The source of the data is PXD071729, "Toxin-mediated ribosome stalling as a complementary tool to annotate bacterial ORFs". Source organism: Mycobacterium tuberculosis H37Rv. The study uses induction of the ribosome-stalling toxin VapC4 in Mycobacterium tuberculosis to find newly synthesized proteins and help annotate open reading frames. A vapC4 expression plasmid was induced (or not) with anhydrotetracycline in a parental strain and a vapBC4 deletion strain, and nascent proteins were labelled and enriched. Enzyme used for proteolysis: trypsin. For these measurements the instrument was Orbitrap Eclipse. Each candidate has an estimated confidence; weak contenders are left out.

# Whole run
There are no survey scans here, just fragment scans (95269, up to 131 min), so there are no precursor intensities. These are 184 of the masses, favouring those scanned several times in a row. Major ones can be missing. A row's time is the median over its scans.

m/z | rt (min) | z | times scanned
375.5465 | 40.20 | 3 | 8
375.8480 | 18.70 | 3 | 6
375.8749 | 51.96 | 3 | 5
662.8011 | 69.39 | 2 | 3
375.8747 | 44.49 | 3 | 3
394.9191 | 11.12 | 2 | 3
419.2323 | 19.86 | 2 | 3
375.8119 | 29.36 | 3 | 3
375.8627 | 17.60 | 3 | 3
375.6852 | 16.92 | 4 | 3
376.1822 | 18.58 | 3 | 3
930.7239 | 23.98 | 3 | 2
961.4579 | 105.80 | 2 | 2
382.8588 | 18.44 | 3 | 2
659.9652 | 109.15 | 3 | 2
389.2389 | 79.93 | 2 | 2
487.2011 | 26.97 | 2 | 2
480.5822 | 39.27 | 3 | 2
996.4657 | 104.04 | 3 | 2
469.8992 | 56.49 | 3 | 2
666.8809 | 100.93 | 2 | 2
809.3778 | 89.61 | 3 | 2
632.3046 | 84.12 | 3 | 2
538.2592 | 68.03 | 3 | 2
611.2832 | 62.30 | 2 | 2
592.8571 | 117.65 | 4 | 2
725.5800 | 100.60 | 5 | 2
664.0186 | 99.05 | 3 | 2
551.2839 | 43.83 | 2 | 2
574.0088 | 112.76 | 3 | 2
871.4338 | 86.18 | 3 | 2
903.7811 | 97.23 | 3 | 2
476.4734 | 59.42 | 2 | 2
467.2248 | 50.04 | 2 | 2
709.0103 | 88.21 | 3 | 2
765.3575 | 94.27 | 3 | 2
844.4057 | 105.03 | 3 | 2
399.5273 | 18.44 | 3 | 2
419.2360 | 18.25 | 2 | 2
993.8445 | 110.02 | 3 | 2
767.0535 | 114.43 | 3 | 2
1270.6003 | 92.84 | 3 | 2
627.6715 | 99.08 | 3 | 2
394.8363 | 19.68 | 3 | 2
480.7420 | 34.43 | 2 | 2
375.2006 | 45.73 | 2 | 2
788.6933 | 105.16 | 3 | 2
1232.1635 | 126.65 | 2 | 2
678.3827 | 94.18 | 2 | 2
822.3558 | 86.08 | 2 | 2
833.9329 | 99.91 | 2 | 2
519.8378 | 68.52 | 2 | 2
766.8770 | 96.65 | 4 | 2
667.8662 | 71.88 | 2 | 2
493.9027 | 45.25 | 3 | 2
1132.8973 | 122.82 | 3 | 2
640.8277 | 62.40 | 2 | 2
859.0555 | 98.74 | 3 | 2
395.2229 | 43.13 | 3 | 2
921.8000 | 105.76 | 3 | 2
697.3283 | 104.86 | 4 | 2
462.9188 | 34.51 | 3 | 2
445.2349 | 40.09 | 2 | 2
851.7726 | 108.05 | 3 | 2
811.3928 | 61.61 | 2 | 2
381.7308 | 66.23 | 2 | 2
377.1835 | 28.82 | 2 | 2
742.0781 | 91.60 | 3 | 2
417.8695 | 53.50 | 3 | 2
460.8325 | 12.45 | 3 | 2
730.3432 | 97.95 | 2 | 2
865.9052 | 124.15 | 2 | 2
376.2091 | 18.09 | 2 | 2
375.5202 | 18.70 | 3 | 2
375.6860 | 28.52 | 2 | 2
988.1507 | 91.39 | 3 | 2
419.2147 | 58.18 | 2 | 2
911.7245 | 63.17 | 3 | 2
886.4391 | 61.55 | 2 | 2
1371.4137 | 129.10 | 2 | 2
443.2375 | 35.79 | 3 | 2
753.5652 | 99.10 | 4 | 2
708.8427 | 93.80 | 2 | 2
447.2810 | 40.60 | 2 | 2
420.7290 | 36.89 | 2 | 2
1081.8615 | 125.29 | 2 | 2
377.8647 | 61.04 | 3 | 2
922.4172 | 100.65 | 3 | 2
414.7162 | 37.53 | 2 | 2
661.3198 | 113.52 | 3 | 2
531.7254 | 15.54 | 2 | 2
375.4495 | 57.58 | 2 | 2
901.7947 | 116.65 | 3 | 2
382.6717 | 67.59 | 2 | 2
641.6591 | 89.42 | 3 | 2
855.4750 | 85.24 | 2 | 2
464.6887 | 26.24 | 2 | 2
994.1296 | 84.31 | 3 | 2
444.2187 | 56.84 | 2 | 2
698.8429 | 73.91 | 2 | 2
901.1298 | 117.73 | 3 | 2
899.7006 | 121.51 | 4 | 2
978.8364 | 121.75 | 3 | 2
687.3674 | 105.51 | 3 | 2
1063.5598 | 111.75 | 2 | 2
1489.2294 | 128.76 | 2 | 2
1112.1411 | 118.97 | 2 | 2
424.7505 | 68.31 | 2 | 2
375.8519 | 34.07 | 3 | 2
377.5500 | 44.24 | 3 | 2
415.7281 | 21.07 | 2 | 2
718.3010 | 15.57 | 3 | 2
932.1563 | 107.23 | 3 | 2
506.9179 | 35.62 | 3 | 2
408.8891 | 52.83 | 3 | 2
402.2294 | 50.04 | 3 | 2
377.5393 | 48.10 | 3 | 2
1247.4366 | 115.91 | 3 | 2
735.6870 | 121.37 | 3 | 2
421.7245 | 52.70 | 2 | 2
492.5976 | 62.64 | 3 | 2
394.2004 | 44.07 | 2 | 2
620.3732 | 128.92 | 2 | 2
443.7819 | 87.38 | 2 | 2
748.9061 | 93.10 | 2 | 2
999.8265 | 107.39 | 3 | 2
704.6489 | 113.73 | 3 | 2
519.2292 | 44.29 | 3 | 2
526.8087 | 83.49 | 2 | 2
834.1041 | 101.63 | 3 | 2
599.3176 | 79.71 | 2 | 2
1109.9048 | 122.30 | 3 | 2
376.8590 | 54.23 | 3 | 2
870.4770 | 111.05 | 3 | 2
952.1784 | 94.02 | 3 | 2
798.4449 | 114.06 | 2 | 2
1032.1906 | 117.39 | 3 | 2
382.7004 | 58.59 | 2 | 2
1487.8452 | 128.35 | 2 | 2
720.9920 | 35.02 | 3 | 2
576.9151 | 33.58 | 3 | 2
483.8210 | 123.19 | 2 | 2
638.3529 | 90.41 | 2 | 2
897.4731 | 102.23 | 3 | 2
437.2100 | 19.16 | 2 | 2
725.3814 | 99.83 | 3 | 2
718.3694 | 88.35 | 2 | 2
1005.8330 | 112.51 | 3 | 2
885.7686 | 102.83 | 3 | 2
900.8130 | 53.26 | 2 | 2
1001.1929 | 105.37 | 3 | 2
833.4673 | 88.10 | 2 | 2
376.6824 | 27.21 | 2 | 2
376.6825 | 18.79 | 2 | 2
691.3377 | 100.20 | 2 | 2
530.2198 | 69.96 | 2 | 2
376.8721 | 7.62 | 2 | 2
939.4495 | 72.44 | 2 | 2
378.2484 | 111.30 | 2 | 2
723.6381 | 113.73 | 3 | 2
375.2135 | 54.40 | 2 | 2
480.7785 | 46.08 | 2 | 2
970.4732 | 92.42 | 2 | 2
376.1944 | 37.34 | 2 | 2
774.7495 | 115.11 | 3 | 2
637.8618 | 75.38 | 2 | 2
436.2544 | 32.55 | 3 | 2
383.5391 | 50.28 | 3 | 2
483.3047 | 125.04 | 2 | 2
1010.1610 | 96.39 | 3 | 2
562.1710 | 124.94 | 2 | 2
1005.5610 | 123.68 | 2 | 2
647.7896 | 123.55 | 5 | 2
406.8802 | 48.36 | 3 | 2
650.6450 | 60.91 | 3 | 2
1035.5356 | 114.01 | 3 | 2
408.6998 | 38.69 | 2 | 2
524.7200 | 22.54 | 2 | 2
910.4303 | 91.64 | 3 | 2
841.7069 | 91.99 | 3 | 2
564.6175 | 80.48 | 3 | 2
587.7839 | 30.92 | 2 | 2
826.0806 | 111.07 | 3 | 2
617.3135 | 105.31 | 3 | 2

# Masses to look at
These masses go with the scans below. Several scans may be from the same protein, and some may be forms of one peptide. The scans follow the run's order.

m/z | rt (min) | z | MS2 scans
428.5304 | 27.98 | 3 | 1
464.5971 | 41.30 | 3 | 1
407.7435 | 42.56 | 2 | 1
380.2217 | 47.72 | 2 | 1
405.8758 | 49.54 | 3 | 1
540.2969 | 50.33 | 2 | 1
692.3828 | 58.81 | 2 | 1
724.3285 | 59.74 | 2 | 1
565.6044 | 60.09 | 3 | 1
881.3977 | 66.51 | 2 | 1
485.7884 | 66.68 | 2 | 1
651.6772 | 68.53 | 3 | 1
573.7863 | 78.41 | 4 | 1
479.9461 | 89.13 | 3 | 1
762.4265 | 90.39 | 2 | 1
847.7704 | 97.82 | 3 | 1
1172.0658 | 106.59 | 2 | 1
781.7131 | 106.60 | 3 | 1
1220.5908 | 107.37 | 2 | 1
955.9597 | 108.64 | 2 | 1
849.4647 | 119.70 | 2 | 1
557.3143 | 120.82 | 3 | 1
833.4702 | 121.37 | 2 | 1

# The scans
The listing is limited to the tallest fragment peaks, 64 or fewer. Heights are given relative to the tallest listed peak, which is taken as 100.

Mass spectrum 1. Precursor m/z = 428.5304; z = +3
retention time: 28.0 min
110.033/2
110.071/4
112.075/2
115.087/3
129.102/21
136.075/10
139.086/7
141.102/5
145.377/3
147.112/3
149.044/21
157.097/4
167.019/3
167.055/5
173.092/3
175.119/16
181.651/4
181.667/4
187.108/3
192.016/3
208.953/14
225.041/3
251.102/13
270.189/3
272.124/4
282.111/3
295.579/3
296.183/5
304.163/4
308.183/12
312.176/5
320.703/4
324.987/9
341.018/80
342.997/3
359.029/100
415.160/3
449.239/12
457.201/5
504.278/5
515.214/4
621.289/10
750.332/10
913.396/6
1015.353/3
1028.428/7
Peptide call: VGVDYEGDHHR (confidence 0.99)
From: Cullin, a subunit of E3 ubiquitin ligase (Rv3517, O53562)
Peak annotations:
| m/z | ion |
|---|---|
| 129.102 | a2 |
| 175.119 | y1 |
| 449.239 | y3 |
| 621.289 | y5 |
| 750.332 | y6 |
| 136.075 | Imm-Y |
| 139.086 | b2-H2O |
| 1028.428 | y8 |
| 913.396 | y7 |
| 312.176 | y2 |
| 457.201 | y7²⁺ |
| 272.124 | internal GVD |
| 110.071 | Imm-H |
| 157.097 | b2 |

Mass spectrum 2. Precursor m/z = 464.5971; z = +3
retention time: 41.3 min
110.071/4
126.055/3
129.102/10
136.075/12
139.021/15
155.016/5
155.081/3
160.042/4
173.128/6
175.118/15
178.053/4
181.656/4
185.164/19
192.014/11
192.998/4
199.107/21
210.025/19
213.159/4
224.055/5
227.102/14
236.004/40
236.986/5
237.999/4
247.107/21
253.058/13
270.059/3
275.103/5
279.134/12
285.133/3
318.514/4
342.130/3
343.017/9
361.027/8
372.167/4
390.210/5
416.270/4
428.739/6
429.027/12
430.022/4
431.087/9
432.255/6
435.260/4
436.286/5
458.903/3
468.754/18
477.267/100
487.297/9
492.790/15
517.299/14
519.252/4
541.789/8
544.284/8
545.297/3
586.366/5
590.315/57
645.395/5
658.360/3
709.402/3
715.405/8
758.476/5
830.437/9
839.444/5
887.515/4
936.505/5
Peptide call: IVPEPGVRPGSGAR (confidence 0.99)
From: Conserved alanine valine rich protein (Rv3212, O05854)
Peak annotations:
| m/z | ion |
|---|---|
| 477.267 | y10²⁺ |
| 590.315 | y12²⁺ |
| 199.107 | internal PE-CO |
| 185.164 | a2 |
| 468.754 | y10-NH3²⁺ |
| 492.790 | b10-H2O²⁺ |
| 175.118 | y1 |
| 227.102 | internal PE |
| 544.284 | y6 |
| 541.789 | y11²⁺ |
| 428.739 | y9²⁺ |
| 936.505 | y10-NH3 |
| 839.444 | y9-NH3 |
| 390.210 | y4 |
| 213.159 | b2 |
| 155.081 | internal PG |
Probably co-isolated: EYDPELKPATTK/3 at m/z 464.57, with y5 517.299, y6 645.395, y7 758.476, y8 887.515

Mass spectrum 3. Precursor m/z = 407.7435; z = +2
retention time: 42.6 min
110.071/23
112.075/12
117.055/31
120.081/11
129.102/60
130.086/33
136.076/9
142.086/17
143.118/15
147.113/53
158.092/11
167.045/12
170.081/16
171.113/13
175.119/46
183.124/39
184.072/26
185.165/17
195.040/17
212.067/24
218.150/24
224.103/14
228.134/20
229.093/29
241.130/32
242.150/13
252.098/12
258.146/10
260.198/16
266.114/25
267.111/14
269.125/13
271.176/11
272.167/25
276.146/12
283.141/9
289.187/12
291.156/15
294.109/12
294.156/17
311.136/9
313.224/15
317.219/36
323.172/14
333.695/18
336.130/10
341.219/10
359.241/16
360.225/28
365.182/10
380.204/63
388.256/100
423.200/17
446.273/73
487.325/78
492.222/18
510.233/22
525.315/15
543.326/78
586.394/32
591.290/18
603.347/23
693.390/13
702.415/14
Peptide call: NNVVAGLK (confidence 0.99)
From: Phosphate import ATP-binding protein PstB 1 (pstB1, P9WQL1)
Peak annotations:
| m/z | ion |
|---|---|
| 388.256 | y4 |
| 487.325 | y5 |
| 129.102 | y1-H2O |
| 147.113 | y1 |
| 317.219 | y3 |
| 130.086 | y1-NH3 |
| 586.394 | y6 |
| 229.093 | b2 |
| 212.067 | b2-NH3 |
| 228.134 | internal VAG |
| 260.198 | y2 |
| 242.150 | internal AGL |
| 341.219 | internal VAGL |
| 311.136 | b3-NH3 |

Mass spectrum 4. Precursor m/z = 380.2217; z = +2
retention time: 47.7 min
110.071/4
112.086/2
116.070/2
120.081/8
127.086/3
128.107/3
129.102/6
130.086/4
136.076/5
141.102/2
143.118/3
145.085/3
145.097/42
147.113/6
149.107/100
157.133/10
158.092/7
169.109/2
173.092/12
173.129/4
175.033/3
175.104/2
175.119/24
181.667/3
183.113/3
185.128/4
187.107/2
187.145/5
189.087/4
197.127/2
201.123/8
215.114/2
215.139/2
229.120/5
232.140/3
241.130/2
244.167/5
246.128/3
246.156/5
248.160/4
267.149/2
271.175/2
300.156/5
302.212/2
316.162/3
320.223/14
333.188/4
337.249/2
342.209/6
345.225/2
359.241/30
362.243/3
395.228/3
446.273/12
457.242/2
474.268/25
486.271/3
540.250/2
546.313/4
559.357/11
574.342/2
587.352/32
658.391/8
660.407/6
Peptide call: TALDLAR (confidence 0.99)
From: Cullin, a subunit of E3 ubiquitin ligase (Rv3517, O53562)
Peak annotations:
| m/z | ion |
|---|---|
| 145.097 | a2 |
| 587.352 | y5 |
| 359.241 | y3 |
| 474.268 | y4 |
| 175.119 | y1 |
| 173.092 | b2 |
| 658.391 | y6 |
| 158.092 | y1-NH3 |
| 246.156 | y2 |
| 300.156 | internal ALD |
| 457.242 | y4-NH3 |
| 112.086 | Imm-R-NH3 |

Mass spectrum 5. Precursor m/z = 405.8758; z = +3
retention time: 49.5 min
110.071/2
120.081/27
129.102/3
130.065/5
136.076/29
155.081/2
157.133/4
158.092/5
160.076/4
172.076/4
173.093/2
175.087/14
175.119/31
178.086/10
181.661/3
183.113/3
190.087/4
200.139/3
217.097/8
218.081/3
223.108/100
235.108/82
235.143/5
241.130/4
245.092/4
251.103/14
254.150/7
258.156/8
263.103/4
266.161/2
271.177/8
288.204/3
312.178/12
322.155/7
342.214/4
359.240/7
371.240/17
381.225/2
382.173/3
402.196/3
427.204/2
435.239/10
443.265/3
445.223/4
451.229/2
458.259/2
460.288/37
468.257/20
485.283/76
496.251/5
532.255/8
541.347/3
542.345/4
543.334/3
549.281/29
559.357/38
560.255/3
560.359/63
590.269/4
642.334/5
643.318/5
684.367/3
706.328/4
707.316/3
Peptide call: QAAELLYDHR (confidence 0.90)
From: Cullin, a subunit of E3 ubiquitin ligase (Rv3517, O53562)
Peak annotations:
| m/z | ion |
|---|---|
| 175.119 | y1 |
| 136.076 | Imm-Y |
| 312.178 | y2 |
| 158.092 | y1-NH3 |
| 590.269 | y4 |
| 382.173 | b4-H2O |
| 110.071 | Imm-H |
| 427.204 | y3 |

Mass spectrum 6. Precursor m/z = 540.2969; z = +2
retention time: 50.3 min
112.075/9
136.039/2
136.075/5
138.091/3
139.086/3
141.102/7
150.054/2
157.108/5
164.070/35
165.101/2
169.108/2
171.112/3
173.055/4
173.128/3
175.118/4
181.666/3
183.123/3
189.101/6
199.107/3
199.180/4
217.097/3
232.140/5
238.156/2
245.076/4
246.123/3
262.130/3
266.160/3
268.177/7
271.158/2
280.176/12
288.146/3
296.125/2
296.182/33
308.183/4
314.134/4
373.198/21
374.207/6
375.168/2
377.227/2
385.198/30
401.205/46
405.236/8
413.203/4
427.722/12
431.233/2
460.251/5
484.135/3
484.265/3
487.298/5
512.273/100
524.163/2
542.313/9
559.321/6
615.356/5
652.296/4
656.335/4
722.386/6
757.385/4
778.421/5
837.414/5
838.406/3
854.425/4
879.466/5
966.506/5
Peptide call: LSTYQLAQR (confidence 0.90)
From: Ribonuclease VapC4 (vapC4, O07783)
Peak annotations:
| m/z | ion |
|---|---|
| 374.207 | y3 |
| 966.506 | y8 |
| 136.075 | Imm-Y |
| 879.466 | y7 |
| 157.108 | y1-H2O |
| 487.298 | y4 |
| 778.421 | y6 |
| 615.356 | y5 |
| 175.118 | y1 |
| 308.183 | y5²⁺ |
| 173.128 | a2 |
| 431.233 | y7-H2O²⁺ |

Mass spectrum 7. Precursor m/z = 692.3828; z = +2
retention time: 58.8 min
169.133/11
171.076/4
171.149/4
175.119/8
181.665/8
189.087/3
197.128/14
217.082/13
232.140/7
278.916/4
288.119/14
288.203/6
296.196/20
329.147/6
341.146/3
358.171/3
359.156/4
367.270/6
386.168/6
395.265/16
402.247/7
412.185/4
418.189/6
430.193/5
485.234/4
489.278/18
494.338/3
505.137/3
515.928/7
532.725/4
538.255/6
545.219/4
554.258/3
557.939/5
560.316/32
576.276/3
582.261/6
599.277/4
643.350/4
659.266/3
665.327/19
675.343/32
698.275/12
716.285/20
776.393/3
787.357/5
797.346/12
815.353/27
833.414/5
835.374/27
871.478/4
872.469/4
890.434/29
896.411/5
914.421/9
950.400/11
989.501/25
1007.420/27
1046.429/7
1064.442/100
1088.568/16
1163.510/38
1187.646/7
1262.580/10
Peptide call: VPVVVGGTVATGDGR (confidence 0.99)
From: Conserved alanine valine rich protein (Rv3212, O05854)
Peak annotations:
| m/z | ion |
|---|---|
| 675.343 | y7 |
| 890.434 | y10 |
| 989.501 | y11 |
| 296.196 | b3 |
| 395.265 | b4 |
| 1088.568 | y12 |
| 197.128 | b2 |
| 169.133 | a2 |
| 175.119 | y1 |
| 232.140 | y2 |
| 1187.646 | y13 |
| 367.270 | a4 |
| 833.414 | y9 |
| 576.276 | y6 |
| 776.393 | y8 |
| 494.338 | b5 |

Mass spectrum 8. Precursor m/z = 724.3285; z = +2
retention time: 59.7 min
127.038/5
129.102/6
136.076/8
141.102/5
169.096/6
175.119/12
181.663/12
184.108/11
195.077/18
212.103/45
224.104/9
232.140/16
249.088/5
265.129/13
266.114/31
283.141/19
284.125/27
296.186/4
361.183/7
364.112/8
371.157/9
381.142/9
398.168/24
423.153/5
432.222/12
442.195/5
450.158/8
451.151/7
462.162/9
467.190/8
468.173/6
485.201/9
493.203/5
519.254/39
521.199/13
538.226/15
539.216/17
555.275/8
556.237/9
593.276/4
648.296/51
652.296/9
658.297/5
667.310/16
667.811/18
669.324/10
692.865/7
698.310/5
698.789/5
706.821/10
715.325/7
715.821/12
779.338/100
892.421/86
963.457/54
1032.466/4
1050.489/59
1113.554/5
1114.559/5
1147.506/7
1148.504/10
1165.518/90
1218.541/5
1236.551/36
Peptide call: NPADSALMESAEGR (confidence 0.99)
From: N-acetylmuramoyl-L-alanine amidase Rv3717 (Rv3717, I6Y4D2)
Peak annotations:
| m/z | ion |
|---|---|
| 779.338 | y7 |
| 1165.518 | y11 |
| 892.421 | y8 |
| 1050.489 | y10 |
| 963.457 | y9 |
| 648.296 | y6 |
| 212.103 | b2 |
| 519.254 | y5 |
| 1236.551 | y12 |
| 266.114 | b3-NH3 |
| 284.125 | internal PAD |
| 398.168 | b4 |
| 283.141 | b3 |
| 667.811 | y13²⁺ M+1 |
| 195.077 | b2-NH3 |
| 539.216 | b6-NH3 |
| 232.140 | y2 |
| 667.310 | y13²⁺ |
| 538.226 | b6-H2O |
| 265.129 | b3-H2O |
| 715.821 | precursor-NH3²⁺ |
| 175.119 | y1 |
| 432.222 | y4 |
| 184.108 | a2 |
| 669.324 | b7 |
| 652.296 | b7-NH3 |
| 485.201 | b5 |
| 556.237 | b6 |
| 381.142 | b4-NH3 |
| 371.157 | internal PADS |
| 555.275 | internal PADSAL |
| 467.190 | b5-H2O |
| 361.183 | y3 |
| 715.325 | precursor-H2O²⁺ |
| 1147.506 | y11-H2O |
| 468.173 | b5-NH3 |
| 169.096 | internal PA |
| 658.297 | y13-H2O²⁺ |
| 141.102 | internal PA-CO |
| 442.195 | internal PADSA |
| 1218.541 | y12-H2O |

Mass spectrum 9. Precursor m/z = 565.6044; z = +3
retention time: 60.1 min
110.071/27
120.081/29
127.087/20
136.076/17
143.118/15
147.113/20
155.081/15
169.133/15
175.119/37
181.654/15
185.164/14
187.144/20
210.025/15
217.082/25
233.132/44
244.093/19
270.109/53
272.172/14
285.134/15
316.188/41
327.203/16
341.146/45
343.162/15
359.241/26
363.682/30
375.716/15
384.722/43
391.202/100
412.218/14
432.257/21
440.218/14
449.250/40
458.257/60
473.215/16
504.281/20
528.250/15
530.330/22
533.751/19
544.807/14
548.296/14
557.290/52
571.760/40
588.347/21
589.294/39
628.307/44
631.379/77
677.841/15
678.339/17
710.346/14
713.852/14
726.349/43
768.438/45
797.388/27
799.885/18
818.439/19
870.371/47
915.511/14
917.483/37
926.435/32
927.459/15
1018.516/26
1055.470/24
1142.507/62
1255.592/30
Peptide call: PGDAVLSEEAHDDLAR (confidence 0.99)
From: 3'-phosphoadenosine 5'-phosphate phosphatase (cysQ, P9WKJ1)
Peak annotations:
| m/z | ion |
|---|---|
| 1142.507 | y10 |
| 270.109 | b3 |
| 341.146 | b4 |
| 628.307 | y11²⁺ |
| 726.349 | y6 |
| 571.760 | y10²⁺ |
| 589.294 | y5 |
| 175.119 | y1 |
| 926.435 | y8 |
| 1255.592 | y11 |
| 363.682 | y6²⁺ |
| 110.071 | Imm-H |
| 797.388 | y7 |
| 359.241 | y3 |
| 1055.470 | y9 |
| 127.087 | a2 |
| 244.093 | internal GDA |
| 678.339 | y12²⁺ M+1 |
| 677.841 | y12²⁺ |
| 343.162 | internal GDAV |
| 155.081 | b2 |
| 528.250 | y9²⁺ |
| 412.218 | a5 |
| 440.218 | b5 |

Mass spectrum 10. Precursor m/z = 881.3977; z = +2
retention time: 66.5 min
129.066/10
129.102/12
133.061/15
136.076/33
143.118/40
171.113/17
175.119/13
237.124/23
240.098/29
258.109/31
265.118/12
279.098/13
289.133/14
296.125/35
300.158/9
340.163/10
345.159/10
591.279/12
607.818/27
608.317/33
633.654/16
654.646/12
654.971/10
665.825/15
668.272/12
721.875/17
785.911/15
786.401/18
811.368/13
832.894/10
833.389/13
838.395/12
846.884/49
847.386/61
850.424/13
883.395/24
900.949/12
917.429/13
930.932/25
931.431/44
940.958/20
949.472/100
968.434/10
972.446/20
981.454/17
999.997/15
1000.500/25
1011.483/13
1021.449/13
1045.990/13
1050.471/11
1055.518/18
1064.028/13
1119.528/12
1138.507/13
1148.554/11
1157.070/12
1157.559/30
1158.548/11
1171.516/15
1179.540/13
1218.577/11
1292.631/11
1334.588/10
Peptide call: GIEQYC(cam)KPGANFTYN (confidence 0.99)
From: NADP-dependent alcohol dehydrogenase C (adhC, P9WQC5)
Peak annotations:
| m/z | ion |
|---|---|
| 143.118 | a2 |
| 296.125 | y2 |
| 136.076 | Imm-Y |
| 883.395 | y8 |
| 171.113 | b2 |
| 133.061 | y1 |
| 1171.516 | y10 |
| 279.098 | y2-NH3 |
| 1011.483 | y9 |
| 591.279 | b5 |
| 1218.577 | b11 |
| 1334.588 | y11 |
| 300.158 | b3 |

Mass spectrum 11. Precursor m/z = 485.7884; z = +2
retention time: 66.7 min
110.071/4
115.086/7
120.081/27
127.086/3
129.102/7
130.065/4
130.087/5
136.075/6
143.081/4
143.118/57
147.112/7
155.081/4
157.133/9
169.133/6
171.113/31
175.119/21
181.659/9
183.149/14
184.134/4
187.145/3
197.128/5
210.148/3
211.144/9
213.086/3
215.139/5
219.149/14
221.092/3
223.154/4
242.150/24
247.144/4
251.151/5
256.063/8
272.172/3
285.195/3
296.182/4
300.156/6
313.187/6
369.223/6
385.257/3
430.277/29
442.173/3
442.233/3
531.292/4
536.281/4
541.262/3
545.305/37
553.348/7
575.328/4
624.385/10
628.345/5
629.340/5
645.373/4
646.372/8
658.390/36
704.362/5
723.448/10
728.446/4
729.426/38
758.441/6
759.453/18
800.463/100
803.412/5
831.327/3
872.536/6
Peptide call: AVAAIDALAR (confidence 0.99)
From: Cullin, a subunit of E3 ubiquitin ligase (Rv3517, O53562)
Peak annotations:
| m/z | ion |
|---|---|
| 800.463 | y8 |
| 143.118 | a2 |
| 729.426 | y7 |
| 545.305 | y5 |
| 658.390 | y6 |
| 171.113 | b2 |
| 430.277 | y4 |
| 242.150 | b3 |
| 175.119 | y1 |
| 115.086 | internal AA-CO |
| 300.156 | internal AID |
| 313.187 | b4 |
| 143.081 | internal AA |
| 285.195 | a4 |

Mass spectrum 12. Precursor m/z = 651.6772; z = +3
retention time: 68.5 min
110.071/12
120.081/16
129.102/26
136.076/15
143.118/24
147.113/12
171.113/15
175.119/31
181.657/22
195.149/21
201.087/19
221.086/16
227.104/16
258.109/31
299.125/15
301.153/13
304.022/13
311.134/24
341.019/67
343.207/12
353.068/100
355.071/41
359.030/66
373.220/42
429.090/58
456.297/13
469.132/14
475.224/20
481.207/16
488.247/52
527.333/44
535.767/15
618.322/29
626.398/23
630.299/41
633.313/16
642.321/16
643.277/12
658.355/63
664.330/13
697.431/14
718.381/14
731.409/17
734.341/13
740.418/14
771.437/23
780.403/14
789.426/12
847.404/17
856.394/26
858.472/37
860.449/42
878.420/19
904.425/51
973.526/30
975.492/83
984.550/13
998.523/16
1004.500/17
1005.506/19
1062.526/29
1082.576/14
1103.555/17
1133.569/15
Peptide call: RSSNGQPEITDAAVALPAR (confidence 0.90)
From: 3'-phosphoadenosine 5'-phosphate phosphatase (cysQ, P9WKJ1)
Peak annotations:
| m/z | ion |
|---|---|
| 527.333 | y5 |
| 630.299 | b6 |
| 175.119 | y1 |
| 856.394 | b8 |
| 626.398 | y6 |
| 535.767 | b10²⁺ |
| 697.431 | y7 |
| 456.297 | y4 |
| 984.550 | y10 |
| 343.207 | y3 |
Probably co-isolated: GLAGM(ox)SLGLDPTR/2 at m/z 652.34, with b2 171.113, y3 373.220, y4 488.247, y6 658.355, y7 771.437, y8 858.472, y9 1005.506, y10 1062.526, y11 1133.569

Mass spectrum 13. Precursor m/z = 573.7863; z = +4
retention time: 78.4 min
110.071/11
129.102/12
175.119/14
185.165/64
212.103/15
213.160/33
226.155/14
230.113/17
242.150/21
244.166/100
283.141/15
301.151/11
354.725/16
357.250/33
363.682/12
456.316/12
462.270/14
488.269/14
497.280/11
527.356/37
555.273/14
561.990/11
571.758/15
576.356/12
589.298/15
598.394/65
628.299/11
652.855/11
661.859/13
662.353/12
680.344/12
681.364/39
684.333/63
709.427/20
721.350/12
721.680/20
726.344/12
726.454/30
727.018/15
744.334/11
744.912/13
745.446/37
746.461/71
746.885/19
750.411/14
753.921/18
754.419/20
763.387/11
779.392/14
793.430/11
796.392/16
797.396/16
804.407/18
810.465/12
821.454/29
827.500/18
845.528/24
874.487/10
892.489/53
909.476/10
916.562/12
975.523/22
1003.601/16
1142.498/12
Relative to scan 9, the neutral mass is about 597.32 Da heavier. Shared peaks include that scan's y1, y5, y6, y6²⁺, y7, y10, y10²⁺ and y11²⁺.
Peptide call: LQAERPGDAVLSEEAHDDLAR (confidence 0.90)
From: 3'-phosphoadenosine 5'-phosphate phosphatase (cysQ, P9WKJ1)
Peak annotations:
| m/z | ion |
|---|---|
| 684.333 | y19³⁺ |
| 242.150 | b2 |
| 797.396 | y7 |
| 571.758 | y10²⁺ |
| 589.298 | y5 |
| 727.018 | y20³⁺ |
| 779.392 | y7-H2O |
| 175.119 | y1 |
| 1142.498 | y10 |
| 363.682 | y6²⁺ |
| 726.344 | y6 |
| 110.071 | Imm-H |
| 628.299 | y11²⁺ |
Probably co-isolated: VLLAHTDAATQAAVLPK/3 at m/z 573.67, with b2 213.160, y2 244.166, y3 357.250, y4 456.316, y5 527.356, y6 598.394, y7 726.454, b7 750.411, b8 821.454, y8 827.500, b9 892.489

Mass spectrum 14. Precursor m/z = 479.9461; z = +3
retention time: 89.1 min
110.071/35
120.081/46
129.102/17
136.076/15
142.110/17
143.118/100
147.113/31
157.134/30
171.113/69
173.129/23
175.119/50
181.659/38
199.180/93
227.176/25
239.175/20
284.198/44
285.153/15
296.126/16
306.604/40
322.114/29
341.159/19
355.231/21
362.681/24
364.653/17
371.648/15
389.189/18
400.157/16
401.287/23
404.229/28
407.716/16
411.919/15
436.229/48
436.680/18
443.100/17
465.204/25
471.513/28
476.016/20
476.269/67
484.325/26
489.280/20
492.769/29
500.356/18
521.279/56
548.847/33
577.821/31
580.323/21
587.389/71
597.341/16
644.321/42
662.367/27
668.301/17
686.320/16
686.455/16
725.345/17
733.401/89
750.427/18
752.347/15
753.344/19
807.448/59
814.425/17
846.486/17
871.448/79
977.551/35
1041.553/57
Peptide call: VAIIGLGGLGHM(ox)GVK (confidence 0.99)
From: NADP-dependent alcohol dehydrogenase C (adhC, P9WQC5)
Peak annotations:
| m/z | ion |
|---|---|
| 143.118 | a2 |
| 871.448 | y9 |
| 171.113 | b2 |
| 807.448 | y9-CH4SO |
| 1041.553 | y11 |
| 521.279 | y11²⁺ |
| 436.229 | y9²⁺ |
| 284.198 | b3 |
| 644.321 | y6 |
| 110.071 | Imm-H |
| 977.551 | y11-CH4SO |
| 147.113 | y1 |
| 577.821 | y12²⁺ |
| 492.769 | y10²⁺ |
| 404.229 | y9-CH4SO²⁺ |
| 580.323 | y6-CH4SO |
| 489.280 | y11-CH4SO²⁺ |
| 750.427 | y8-CH4SO |
| 814.425 | y8 |
| 129.102 | y1-H2O |
| 407.716 | y8²⁺ |

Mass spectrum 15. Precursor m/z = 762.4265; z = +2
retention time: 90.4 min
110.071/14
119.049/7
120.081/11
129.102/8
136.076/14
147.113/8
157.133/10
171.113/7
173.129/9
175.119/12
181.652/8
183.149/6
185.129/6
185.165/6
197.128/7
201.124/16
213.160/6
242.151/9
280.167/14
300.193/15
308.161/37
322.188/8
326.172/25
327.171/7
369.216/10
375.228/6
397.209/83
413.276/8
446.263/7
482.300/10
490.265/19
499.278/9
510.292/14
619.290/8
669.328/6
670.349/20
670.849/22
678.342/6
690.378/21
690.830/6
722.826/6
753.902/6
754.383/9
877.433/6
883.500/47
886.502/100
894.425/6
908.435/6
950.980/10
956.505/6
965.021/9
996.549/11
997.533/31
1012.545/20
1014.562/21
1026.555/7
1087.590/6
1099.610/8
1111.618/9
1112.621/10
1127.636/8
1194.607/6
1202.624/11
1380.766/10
Peptide call: (pyro)-QTLAIQPVSIGSAGAK (confidence 0.90)
From: 3'-phosphoadenosine 5'-phosphate phosphatase (cysQ, P9WKJ1)
Peak annotations:
| m/z | ion |
|---|---|
| 886.502 | y10 |
| 397.209 | b4 |
| 308.161 | b3-H2O |
| 997.533 | y11-NH3 |
| 326.172 | b3 |
| 1014.562 | y11 |
| 690.378 | y8 |
| 490.265 | y6 |
| 201.124 | y2-NH3 |
| 300.193 | internal VSI |
| 510.292 | b5 |
| 996.549 | y11-H2O |
| 369.216 | a4 |
| 157.133 | internal LA-CO |
| 482.300 | a5 |
| 242.151 | internal IQ |
| 1127.636 | y12 |
| 129.102 | y1-H2O |
| 147.113 | y1 |
| 197.128 | internal PV |
| 171.113 | internal IG |
| 185.129 | internal LA |

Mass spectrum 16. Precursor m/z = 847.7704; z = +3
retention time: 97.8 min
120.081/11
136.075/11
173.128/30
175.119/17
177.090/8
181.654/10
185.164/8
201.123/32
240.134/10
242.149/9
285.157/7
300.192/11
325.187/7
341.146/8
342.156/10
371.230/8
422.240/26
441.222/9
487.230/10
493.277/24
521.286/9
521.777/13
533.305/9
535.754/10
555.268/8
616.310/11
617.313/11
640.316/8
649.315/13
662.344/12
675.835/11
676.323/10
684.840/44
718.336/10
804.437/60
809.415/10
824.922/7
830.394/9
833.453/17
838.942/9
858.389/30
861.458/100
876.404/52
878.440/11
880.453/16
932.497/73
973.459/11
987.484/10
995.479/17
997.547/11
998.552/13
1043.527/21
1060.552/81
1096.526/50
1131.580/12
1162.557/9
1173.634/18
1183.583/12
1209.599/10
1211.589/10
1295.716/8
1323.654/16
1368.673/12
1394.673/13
Peptide call: GFHVNYSAPPLNAIQAGPSVQFAR (confidence 0.99)
From: N-acetylmuramoyl-L-alanine amidase Rv3717 (Rv3717, I6Y4D2)
Peak annotations:
| m/z | ion |
|---|---|
| 861.458 | y8 |
| 1060.552 | y10 |
| 932.497 | y9 |
| 804.437 | y7 |
| 876.404 | b8 |
| 684.840 | b13²⁺ |
| 858.389 | b8-H2O |
| 422.240 | internal PPLN |
| 493.277 | internal PPLNA |
| 1043.527 | y10-NH3 |
| 1173.634 | y11 |
| 175.119 | y1 |
| 833.453 | y16²⁺ |
| 649.315 | b12²⁺ |
| 521.777 | y10-H2O²⁺ |
| 1183.583 | b11 |
| 1368.673 | b13 |
| 675.835 | b13-H2O²⁺ |
| 973.459 | b9 |
| 136.075 | Imm-Y |
| 120.081 | Imm-F |
| 535.754 | b10²⁺ |
| 676.323 | b13-NH3²⁺ |
| 342.156 | b3 |
| 487.230 | b9²⁺ |
| 718.336 | b6 |
| 521.286 | y4 |
| 242.149 | internal IQ |
| 441.222 | b4 |
| 640.316 | b12-H2O²⁺ |
| 555.268 | b5 |
| 325.187 | internal PLN |
Probably co-isolated: TVVANLTDAFEGSTIR/2 at m/z 847.44, with b2 201.123, b3 300.192, b4 371.230, y5 533.305, y6 662.344, y7 809.415, y8 880.453, y9 995.479, y10 1096.526, y12 1323.654

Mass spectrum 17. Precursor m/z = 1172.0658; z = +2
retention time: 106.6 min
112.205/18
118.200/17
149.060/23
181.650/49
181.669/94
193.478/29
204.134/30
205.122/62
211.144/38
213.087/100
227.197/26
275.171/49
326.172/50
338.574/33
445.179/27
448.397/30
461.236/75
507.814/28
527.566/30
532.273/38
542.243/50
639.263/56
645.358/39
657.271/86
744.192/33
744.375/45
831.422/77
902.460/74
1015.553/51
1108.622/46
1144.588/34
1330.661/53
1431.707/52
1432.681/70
Peptide call: AAPDLTDDLTDAELAADLAADAGK (confidence 0.90)
From: 3'-phosphoadenosine 5'-phosphate phosphatase (cysQ, P9WKJ1)
Peak annotations:
| m/z | ion |
|---|---|
| 657.271 | internal PDLTDD |
| 831.422 | y9 |
| 461.236 | y5 |
| 902.460 | y10 |
| 1330.661 | y14 |
| 1431.707 | y15 |
| 1015.553 | y11 |
| 326.172 | internal PDL |
| 542.243 | internal PDLTD |
| 275.171 | y3 |
| 645.358 | y7 |
| 532.273 | y6 |
| 1144.588 | y12 |
| 204.134 | y2 |

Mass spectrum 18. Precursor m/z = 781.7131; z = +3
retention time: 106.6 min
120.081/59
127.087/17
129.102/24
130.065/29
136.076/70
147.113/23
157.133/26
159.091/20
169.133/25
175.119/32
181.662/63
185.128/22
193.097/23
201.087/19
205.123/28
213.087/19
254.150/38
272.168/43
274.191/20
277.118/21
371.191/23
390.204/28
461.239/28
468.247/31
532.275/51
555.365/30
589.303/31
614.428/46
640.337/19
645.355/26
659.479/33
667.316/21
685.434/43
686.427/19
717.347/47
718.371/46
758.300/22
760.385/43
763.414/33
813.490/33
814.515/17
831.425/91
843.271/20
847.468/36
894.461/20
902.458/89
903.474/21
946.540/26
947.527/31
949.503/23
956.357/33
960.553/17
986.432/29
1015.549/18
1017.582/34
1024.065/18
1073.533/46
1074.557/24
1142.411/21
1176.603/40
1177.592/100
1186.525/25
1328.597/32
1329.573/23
The same neutral mass as scan 17, in a different charge state and at about the same time. The peaks in common include scan 17's y5, y6, y7, y9, y10 and y11.
Peptide call: AAPDLTDDLTDAELAADLAADAGK (confidence 0.90)
From: 3'-phosphoadenosine 5'-phosphate phosphatase (cysQ, P9WKJ1)
Peak annotations:
| m/z | ion |
|---|---|
| 831.425 | y9 |
| 902.458 | y10 |
| 532.275 | y6 |
| 760.385 | y8 |
| 1328.597 | b13 |
| 468.247 | b5 |
| 461.239 | y5 |
| 390.204 | y4 |
| 645.355 | y7 |
| 129.102 | y1-H2O |
| 147.113 | y1 |
| 1015.549 | y11 |

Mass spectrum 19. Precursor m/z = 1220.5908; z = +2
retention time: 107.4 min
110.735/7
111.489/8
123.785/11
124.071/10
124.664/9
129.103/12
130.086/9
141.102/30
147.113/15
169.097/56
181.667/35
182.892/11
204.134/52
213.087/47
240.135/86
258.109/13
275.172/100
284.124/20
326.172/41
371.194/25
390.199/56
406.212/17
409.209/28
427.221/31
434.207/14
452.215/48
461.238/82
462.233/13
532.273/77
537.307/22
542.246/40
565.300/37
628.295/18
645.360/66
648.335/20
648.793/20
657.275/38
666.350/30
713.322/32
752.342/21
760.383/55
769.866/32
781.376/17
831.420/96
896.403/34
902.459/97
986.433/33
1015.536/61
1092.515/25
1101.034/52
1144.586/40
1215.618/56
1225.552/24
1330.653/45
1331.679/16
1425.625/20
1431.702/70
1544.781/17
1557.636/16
Against scan 18, the neutral mass is about 97.05 Da heavier. The peaks in common include scan 18's y4, y5, y6, y7, y8, y9, y10 and y11. Moved by the same mass: that scan's b5 to 565.300 (b6 here), b13 to 1425.625 (b14 here).
Peptide call: PAAPDLTDDLTDAELAADLAADAGK (confidence 0.99)
From: 3'-phosphoadenosine 5'-phosphate phosphatase (cysQ, P9WKJ1)
Peak annotations:
| m/z | ion |
|---|---|
| 275.172 | y3 |
| 902.459 | y10 |
| 831.420 | y9 |
| 240.135 | b3 |
| 461.238 | y5 |
| 532.273 | y6 |
| 1431.702 | y15 |
| 645.360 | y7 |
| 1015.536 | y11 |
| 169.097 | b2 |
| 1215.618 | y13 |
| 390.199 | y4 |
| 760.383 | y8 |
| 1101.034 | y22²⁺ |
| 204.134 | y2 |
| 452.215 | b5 |
| 213.087 | internal PD |
| 1330.653 | y14 |
| 326.172 | internal PDL |
| 1144.586 | y12 |
| 542.246 | internal PDLTD |
| 657.275 | internal PDLTDD |
| 565.300 | b6 |
| 896.403 | b9 |
| 427.221 | internal PDLT |
| 141.102 | a2 |
| 666.350 | b7 |
| 371.194 | internal LAAD |
| 1092.515 | b11-H2O |
| 1225.552 | b12 |
| 537.307 | a6 |
| 284.124 | internal APD |
| 1425.625 | b14 |
| 648.335 | b7-H2O |
| 781.376 | b8 |
| 1544.781 | y16 |
| 147.113 | y1 |
| 434.207 | b5-H2O |
| 258.109 | internal AAD |
| 129.103 | y1-H2O |
| 130.086 | y1-NH3 |

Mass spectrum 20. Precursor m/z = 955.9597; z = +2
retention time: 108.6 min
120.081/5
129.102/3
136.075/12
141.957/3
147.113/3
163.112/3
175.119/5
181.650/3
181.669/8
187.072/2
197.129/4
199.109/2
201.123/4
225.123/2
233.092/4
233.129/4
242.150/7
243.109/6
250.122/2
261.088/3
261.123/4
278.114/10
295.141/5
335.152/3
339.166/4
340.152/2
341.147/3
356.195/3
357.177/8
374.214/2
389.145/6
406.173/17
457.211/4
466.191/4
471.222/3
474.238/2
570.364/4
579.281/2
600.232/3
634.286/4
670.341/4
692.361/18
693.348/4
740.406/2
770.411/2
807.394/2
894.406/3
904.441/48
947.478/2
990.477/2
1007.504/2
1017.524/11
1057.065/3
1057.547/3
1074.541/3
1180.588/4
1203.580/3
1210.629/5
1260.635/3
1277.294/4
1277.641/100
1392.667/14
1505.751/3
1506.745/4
Peptide call: YNQLDPYLPDLLMC(cam)R (confidence 0.99)
From: 3'-phosphoadenosine 5'-phosphate phosphatase (cysQ, P9WKJ1)
Peak annotations:
| m/z | ion |
|---|---|
| 1277.641 | y10 |
| 904.441 | y7 |
| 692.361 | y5 |
| 406.173 | b3 |
| 1392.667 | y11 |
| 136.075 | Imm-Y |
| 1017.524 | y8 |
| 278.114 | b2 |
| 357.177 | internal QLD |
| 242.150 | internal QL |
| 243.109 | internal NQ |
| 389.145 | b3-NH3 |
| 175.119 | y1 |
| 1180.588 | y9 |
| 261.123 | internal PY |
| 466.191 | y3 |
| 1506.745 | y12 M+1 |
| 634.286 | b5 |
| 233.129 | internal PY-CO |
| 335.152 | y2 |
| 1505.751 | y12 |
| 471.222 | internal NQLD |
| 356.195 | internal NQL |
| 894.406 | b7 |
| 261.088 | b2-NH3 |
| 579.281 | y4 |
| 807.394 | y6 |
| 250.122 | a2 |

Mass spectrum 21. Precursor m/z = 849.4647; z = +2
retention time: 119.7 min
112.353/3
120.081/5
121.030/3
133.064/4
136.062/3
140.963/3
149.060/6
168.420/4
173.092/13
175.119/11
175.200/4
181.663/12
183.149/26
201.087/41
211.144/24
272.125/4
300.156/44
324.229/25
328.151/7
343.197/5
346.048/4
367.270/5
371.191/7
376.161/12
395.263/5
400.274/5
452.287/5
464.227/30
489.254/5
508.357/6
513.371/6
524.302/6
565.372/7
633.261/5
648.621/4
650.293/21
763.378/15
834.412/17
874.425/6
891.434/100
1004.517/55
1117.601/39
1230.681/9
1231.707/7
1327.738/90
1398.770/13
Peptide call: AEVAPILLGAIADAW(diox)R (confidence 0.90)
From: 3'-phosphoadenosine 5'-phosphate phosphatase (cysQ, P9WKJ1)
Peak annotations:
| m/z | ion |
|---|---|
| 891.434 | y8 |
| 1327.738 | y12 |
| 1004.517 | y9 |
| 300.156 | b3 |
| 201.087 | b2 |
| 1117.601 | y10 |
| 464.227 | y3 |
| 183.149 | internal PI-CO |
| 324.229 | internal PIL |
| 211.144 | internal PI |
| 650.293 | y5 |
| 834.412 | y7 |
| 763.378 | y6 |
| 173.092 | a2 |
| 1398.770 | y13 |
| 376.161 | y2-NH3 |
| 175.119 | y1 |
| 1230.681 | y11 |
| 565.372 | internal PILLGA |
| 371.191 | b4 |
| 343.197 | a4 |
| 395.263 | internal APIL |
| 633.261 | y5-NH3 |

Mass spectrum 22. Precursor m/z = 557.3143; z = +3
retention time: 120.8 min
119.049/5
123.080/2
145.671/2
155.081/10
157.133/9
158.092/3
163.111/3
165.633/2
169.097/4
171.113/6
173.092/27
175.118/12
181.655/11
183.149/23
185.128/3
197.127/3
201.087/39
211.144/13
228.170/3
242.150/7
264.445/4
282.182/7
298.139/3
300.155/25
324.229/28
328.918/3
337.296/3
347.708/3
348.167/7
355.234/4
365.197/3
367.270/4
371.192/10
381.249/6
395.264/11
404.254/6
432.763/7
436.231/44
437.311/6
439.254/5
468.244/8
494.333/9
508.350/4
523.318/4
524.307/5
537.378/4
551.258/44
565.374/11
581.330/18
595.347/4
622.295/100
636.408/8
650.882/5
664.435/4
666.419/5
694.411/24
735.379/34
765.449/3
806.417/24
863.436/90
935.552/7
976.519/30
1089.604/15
Compared with scan 21, the neutral mass is about 27.99 Da lighter. The peaks in common include scan 21's b2, b3, b4 and y1. Moved by the same mass: scan 21's y3 to 436.231, y5 to 622.295, y6 to 735.379, y7 to 806.417, y8 to 863.436.
Peptide call: AEVAPILLGAIADAW(kyn)R (confidence 0.90)
From: 3'-phosphoadenosine 5'-phosphate phosphatase (cysQ, P9WKJ1)
Peak annotations:
| m/z | ion |
|---|---|
| 622.295 | y5 |
| 863.436 | y8 |
| 551.258 | y4 |
| 436.231 | y3 |
| 201.087 | b2 |
| 735.379 | y6 |
| 976.519 | y9 |
| 324.229 | internal PIL |
| 173.092 | a2 |
| 300.155 | b3 |
| 694.411 | b7 |
| 806.417 | y7 |
| 183.149 | internal PI-CO |
| 581.330 | b6 |
| 1089.604 | y10 |
| 211.144 | internal PI |
| 175.118 | y1 |
| 395.264 | internal APIL |
| 565.374 | internal PILLGA |
| 371.192 | b4 |
| 494.333 | internal PILLG |
| 157.133 | internal AI-CO |
| 468.244 | b5 |
| 935.552 | b10 |
| 348.167 | y2-NH3 |
| 282.182 | internal API |
| 242.150 | internal LGA |
| 437.311 | internal PILL |
| 171.113 | internal VA |
| 381.249 | internal VAPI |
| 666.419 | a7 |
| 169.097 | internal AP |
| 355.234 | internal LLGA |
| 365.197 | y2 |
| 158.092 | y1-NH3 |
| 185.128 | internal AI |

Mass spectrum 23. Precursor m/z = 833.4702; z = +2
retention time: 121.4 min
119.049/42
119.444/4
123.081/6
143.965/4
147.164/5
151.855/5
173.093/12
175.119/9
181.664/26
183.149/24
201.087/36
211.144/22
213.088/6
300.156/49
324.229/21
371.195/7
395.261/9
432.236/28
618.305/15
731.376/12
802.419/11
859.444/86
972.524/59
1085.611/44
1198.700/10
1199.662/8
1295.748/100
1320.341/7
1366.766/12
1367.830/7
Compared with scan 22, this peptide measures about 4.00 Da lighter. Shared peaks include that scan's b2, b3, b4 and y1. Shifted by that mass: scan 22's y3 to 432.236, y5 to 618.305, y6 to 731.376, y7 to 802.419, y8 to 859.444.
Peptide call: AEVAPILLGAIADAWR (confidence 0.99)
From: 3'-phosphoadenosine 5'-phosphate phosphatase (cysQ, P9WKJ1)
Peak annotations:
| m/z | ion |
|---|---|
| 1295.748 | y12 |
| 859.444 | y8 |
| 972.524 | y9 |
| 300.156 | b3 |
| 1085.611 | y10 |
| 201.087 | b2 |
| 432.236 | y3 |
| 183.149 | internal PI-CO |
| 211.144 | internal PI |
| 324.229 | internal PIL |
| 618.305 | y5 |
| 731.376 | y6 |
| 173.093 | a2 |
| 802.419 | y7 |
| 1198.700 | y11 |
| 175.119 | y1 |
| 371.195 | b4 |

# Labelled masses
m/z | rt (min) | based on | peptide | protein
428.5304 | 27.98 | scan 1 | VGVDYEGDHHR | Cullin, a subunit of E3 ubiquitin ligase (O53562)
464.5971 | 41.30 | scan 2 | IVPEPGVRPGSGAR | Conserved alanine valine rich protein (O05854)
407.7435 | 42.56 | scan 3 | NNVVAGLK | pstB1
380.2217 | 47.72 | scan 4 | TALDLAR | Cullin, a subunit of E3 ubiquitin ligase (O53562)
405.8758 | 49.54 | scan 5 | QAAELLYDHR | Cullin, a subunit of E3 ubiquitin ligase (O53562)
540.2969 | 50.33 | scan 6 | LSTYQLAQR | vapC4
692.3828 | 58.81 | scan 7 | VPVVVGGTVATGDGR | Conserved alanine valine rich protein (O05854)
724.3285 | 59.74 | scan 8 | NPADSALMESAEGR | Rv3717
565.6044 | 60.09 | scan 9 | PGDAVLSEEAHDDLAR | cysQ
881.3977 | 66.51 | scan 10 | GIEQYC(cam)KPGANFTYN | adhC
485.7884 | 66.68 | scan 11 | AVAAIDALAR | Cullin, a subunit of E3 ubiquitin ligase (O53562)
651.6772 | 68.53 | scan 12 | RSSNGQPEITDAAVALPAR | cysQ
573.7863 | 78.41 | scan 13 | LQAERPGDAVLSEEAHDDLAR | cysQ
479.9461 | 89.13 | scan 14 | VAIIGLGGLGHM(ox)GVK | adhC
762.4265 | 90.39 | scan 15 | (pyro)-QTLAIQPVSIGSAGAK | cysQ
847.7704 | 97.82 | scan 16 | GFHVNYSAPPLNAIQAGPSVQFAR | Rv3717
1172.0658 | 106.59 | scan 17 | AAPDLTDDLTDAELAADLAADAGK | cysQ
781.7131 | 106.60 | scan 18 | AAPDLTDDLTDAELAADLAADAGK | cysQ
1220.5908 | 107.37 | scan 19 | PAAPDLTDDLTDAELAADLAADAGK | cysQ
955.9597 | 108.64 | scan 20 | YNQLDPYLPDLLMC(cam)R | cysQ
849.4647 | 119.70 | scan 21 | AEVAPILLGAIADAW(diox)R | cysQ
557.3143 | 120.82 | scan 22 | AEVAPILLGAIADAW(kyn)R | cysQ
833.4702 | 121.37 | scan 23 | AEVAPILLGAIADAWR | cysQ

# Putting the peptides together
- Scans 1, 4, 5 and 11: 4 peptides of Cullin, a subunit of E3 ubiquitin ligase (Rv3517, O53562). These scans cover residues 77-86, 118-124, 131-140 and 222-232 of its 279 residues.
- Scans 2 and 7: 2 peptides of Conserved alanine valine rich protein (Rv3212, O05854). These scans cover residues 73-87 and 244-257 of its 407 residues.
- Scans 8 and 16: 2 peptides of N-acetylmuramoyl-L-alanine amidase Rv3717 (Rv3717, I6Y4D2). These scans cover residues 135-158 and 206-219 of its 241 residues.
- Scans 9, 12, 13, 15, 17, 18, 19, 20, 21, 22 and 23: 8 peptides of 3'-phosphoadenosine 5'-phosphate phosphatase (cysQ, P9WKJ1). These scans cover residues 4-28, 61-81, 116-134, 175-190 and 237-267 of its 267 residues.
- Scans 10 and 14: 2 peptides of NADP-dependent alcohol dehydrogenase C (adhC, P9WQC5). These scans cover residues 103-117 and 178-192 of its 346 residues.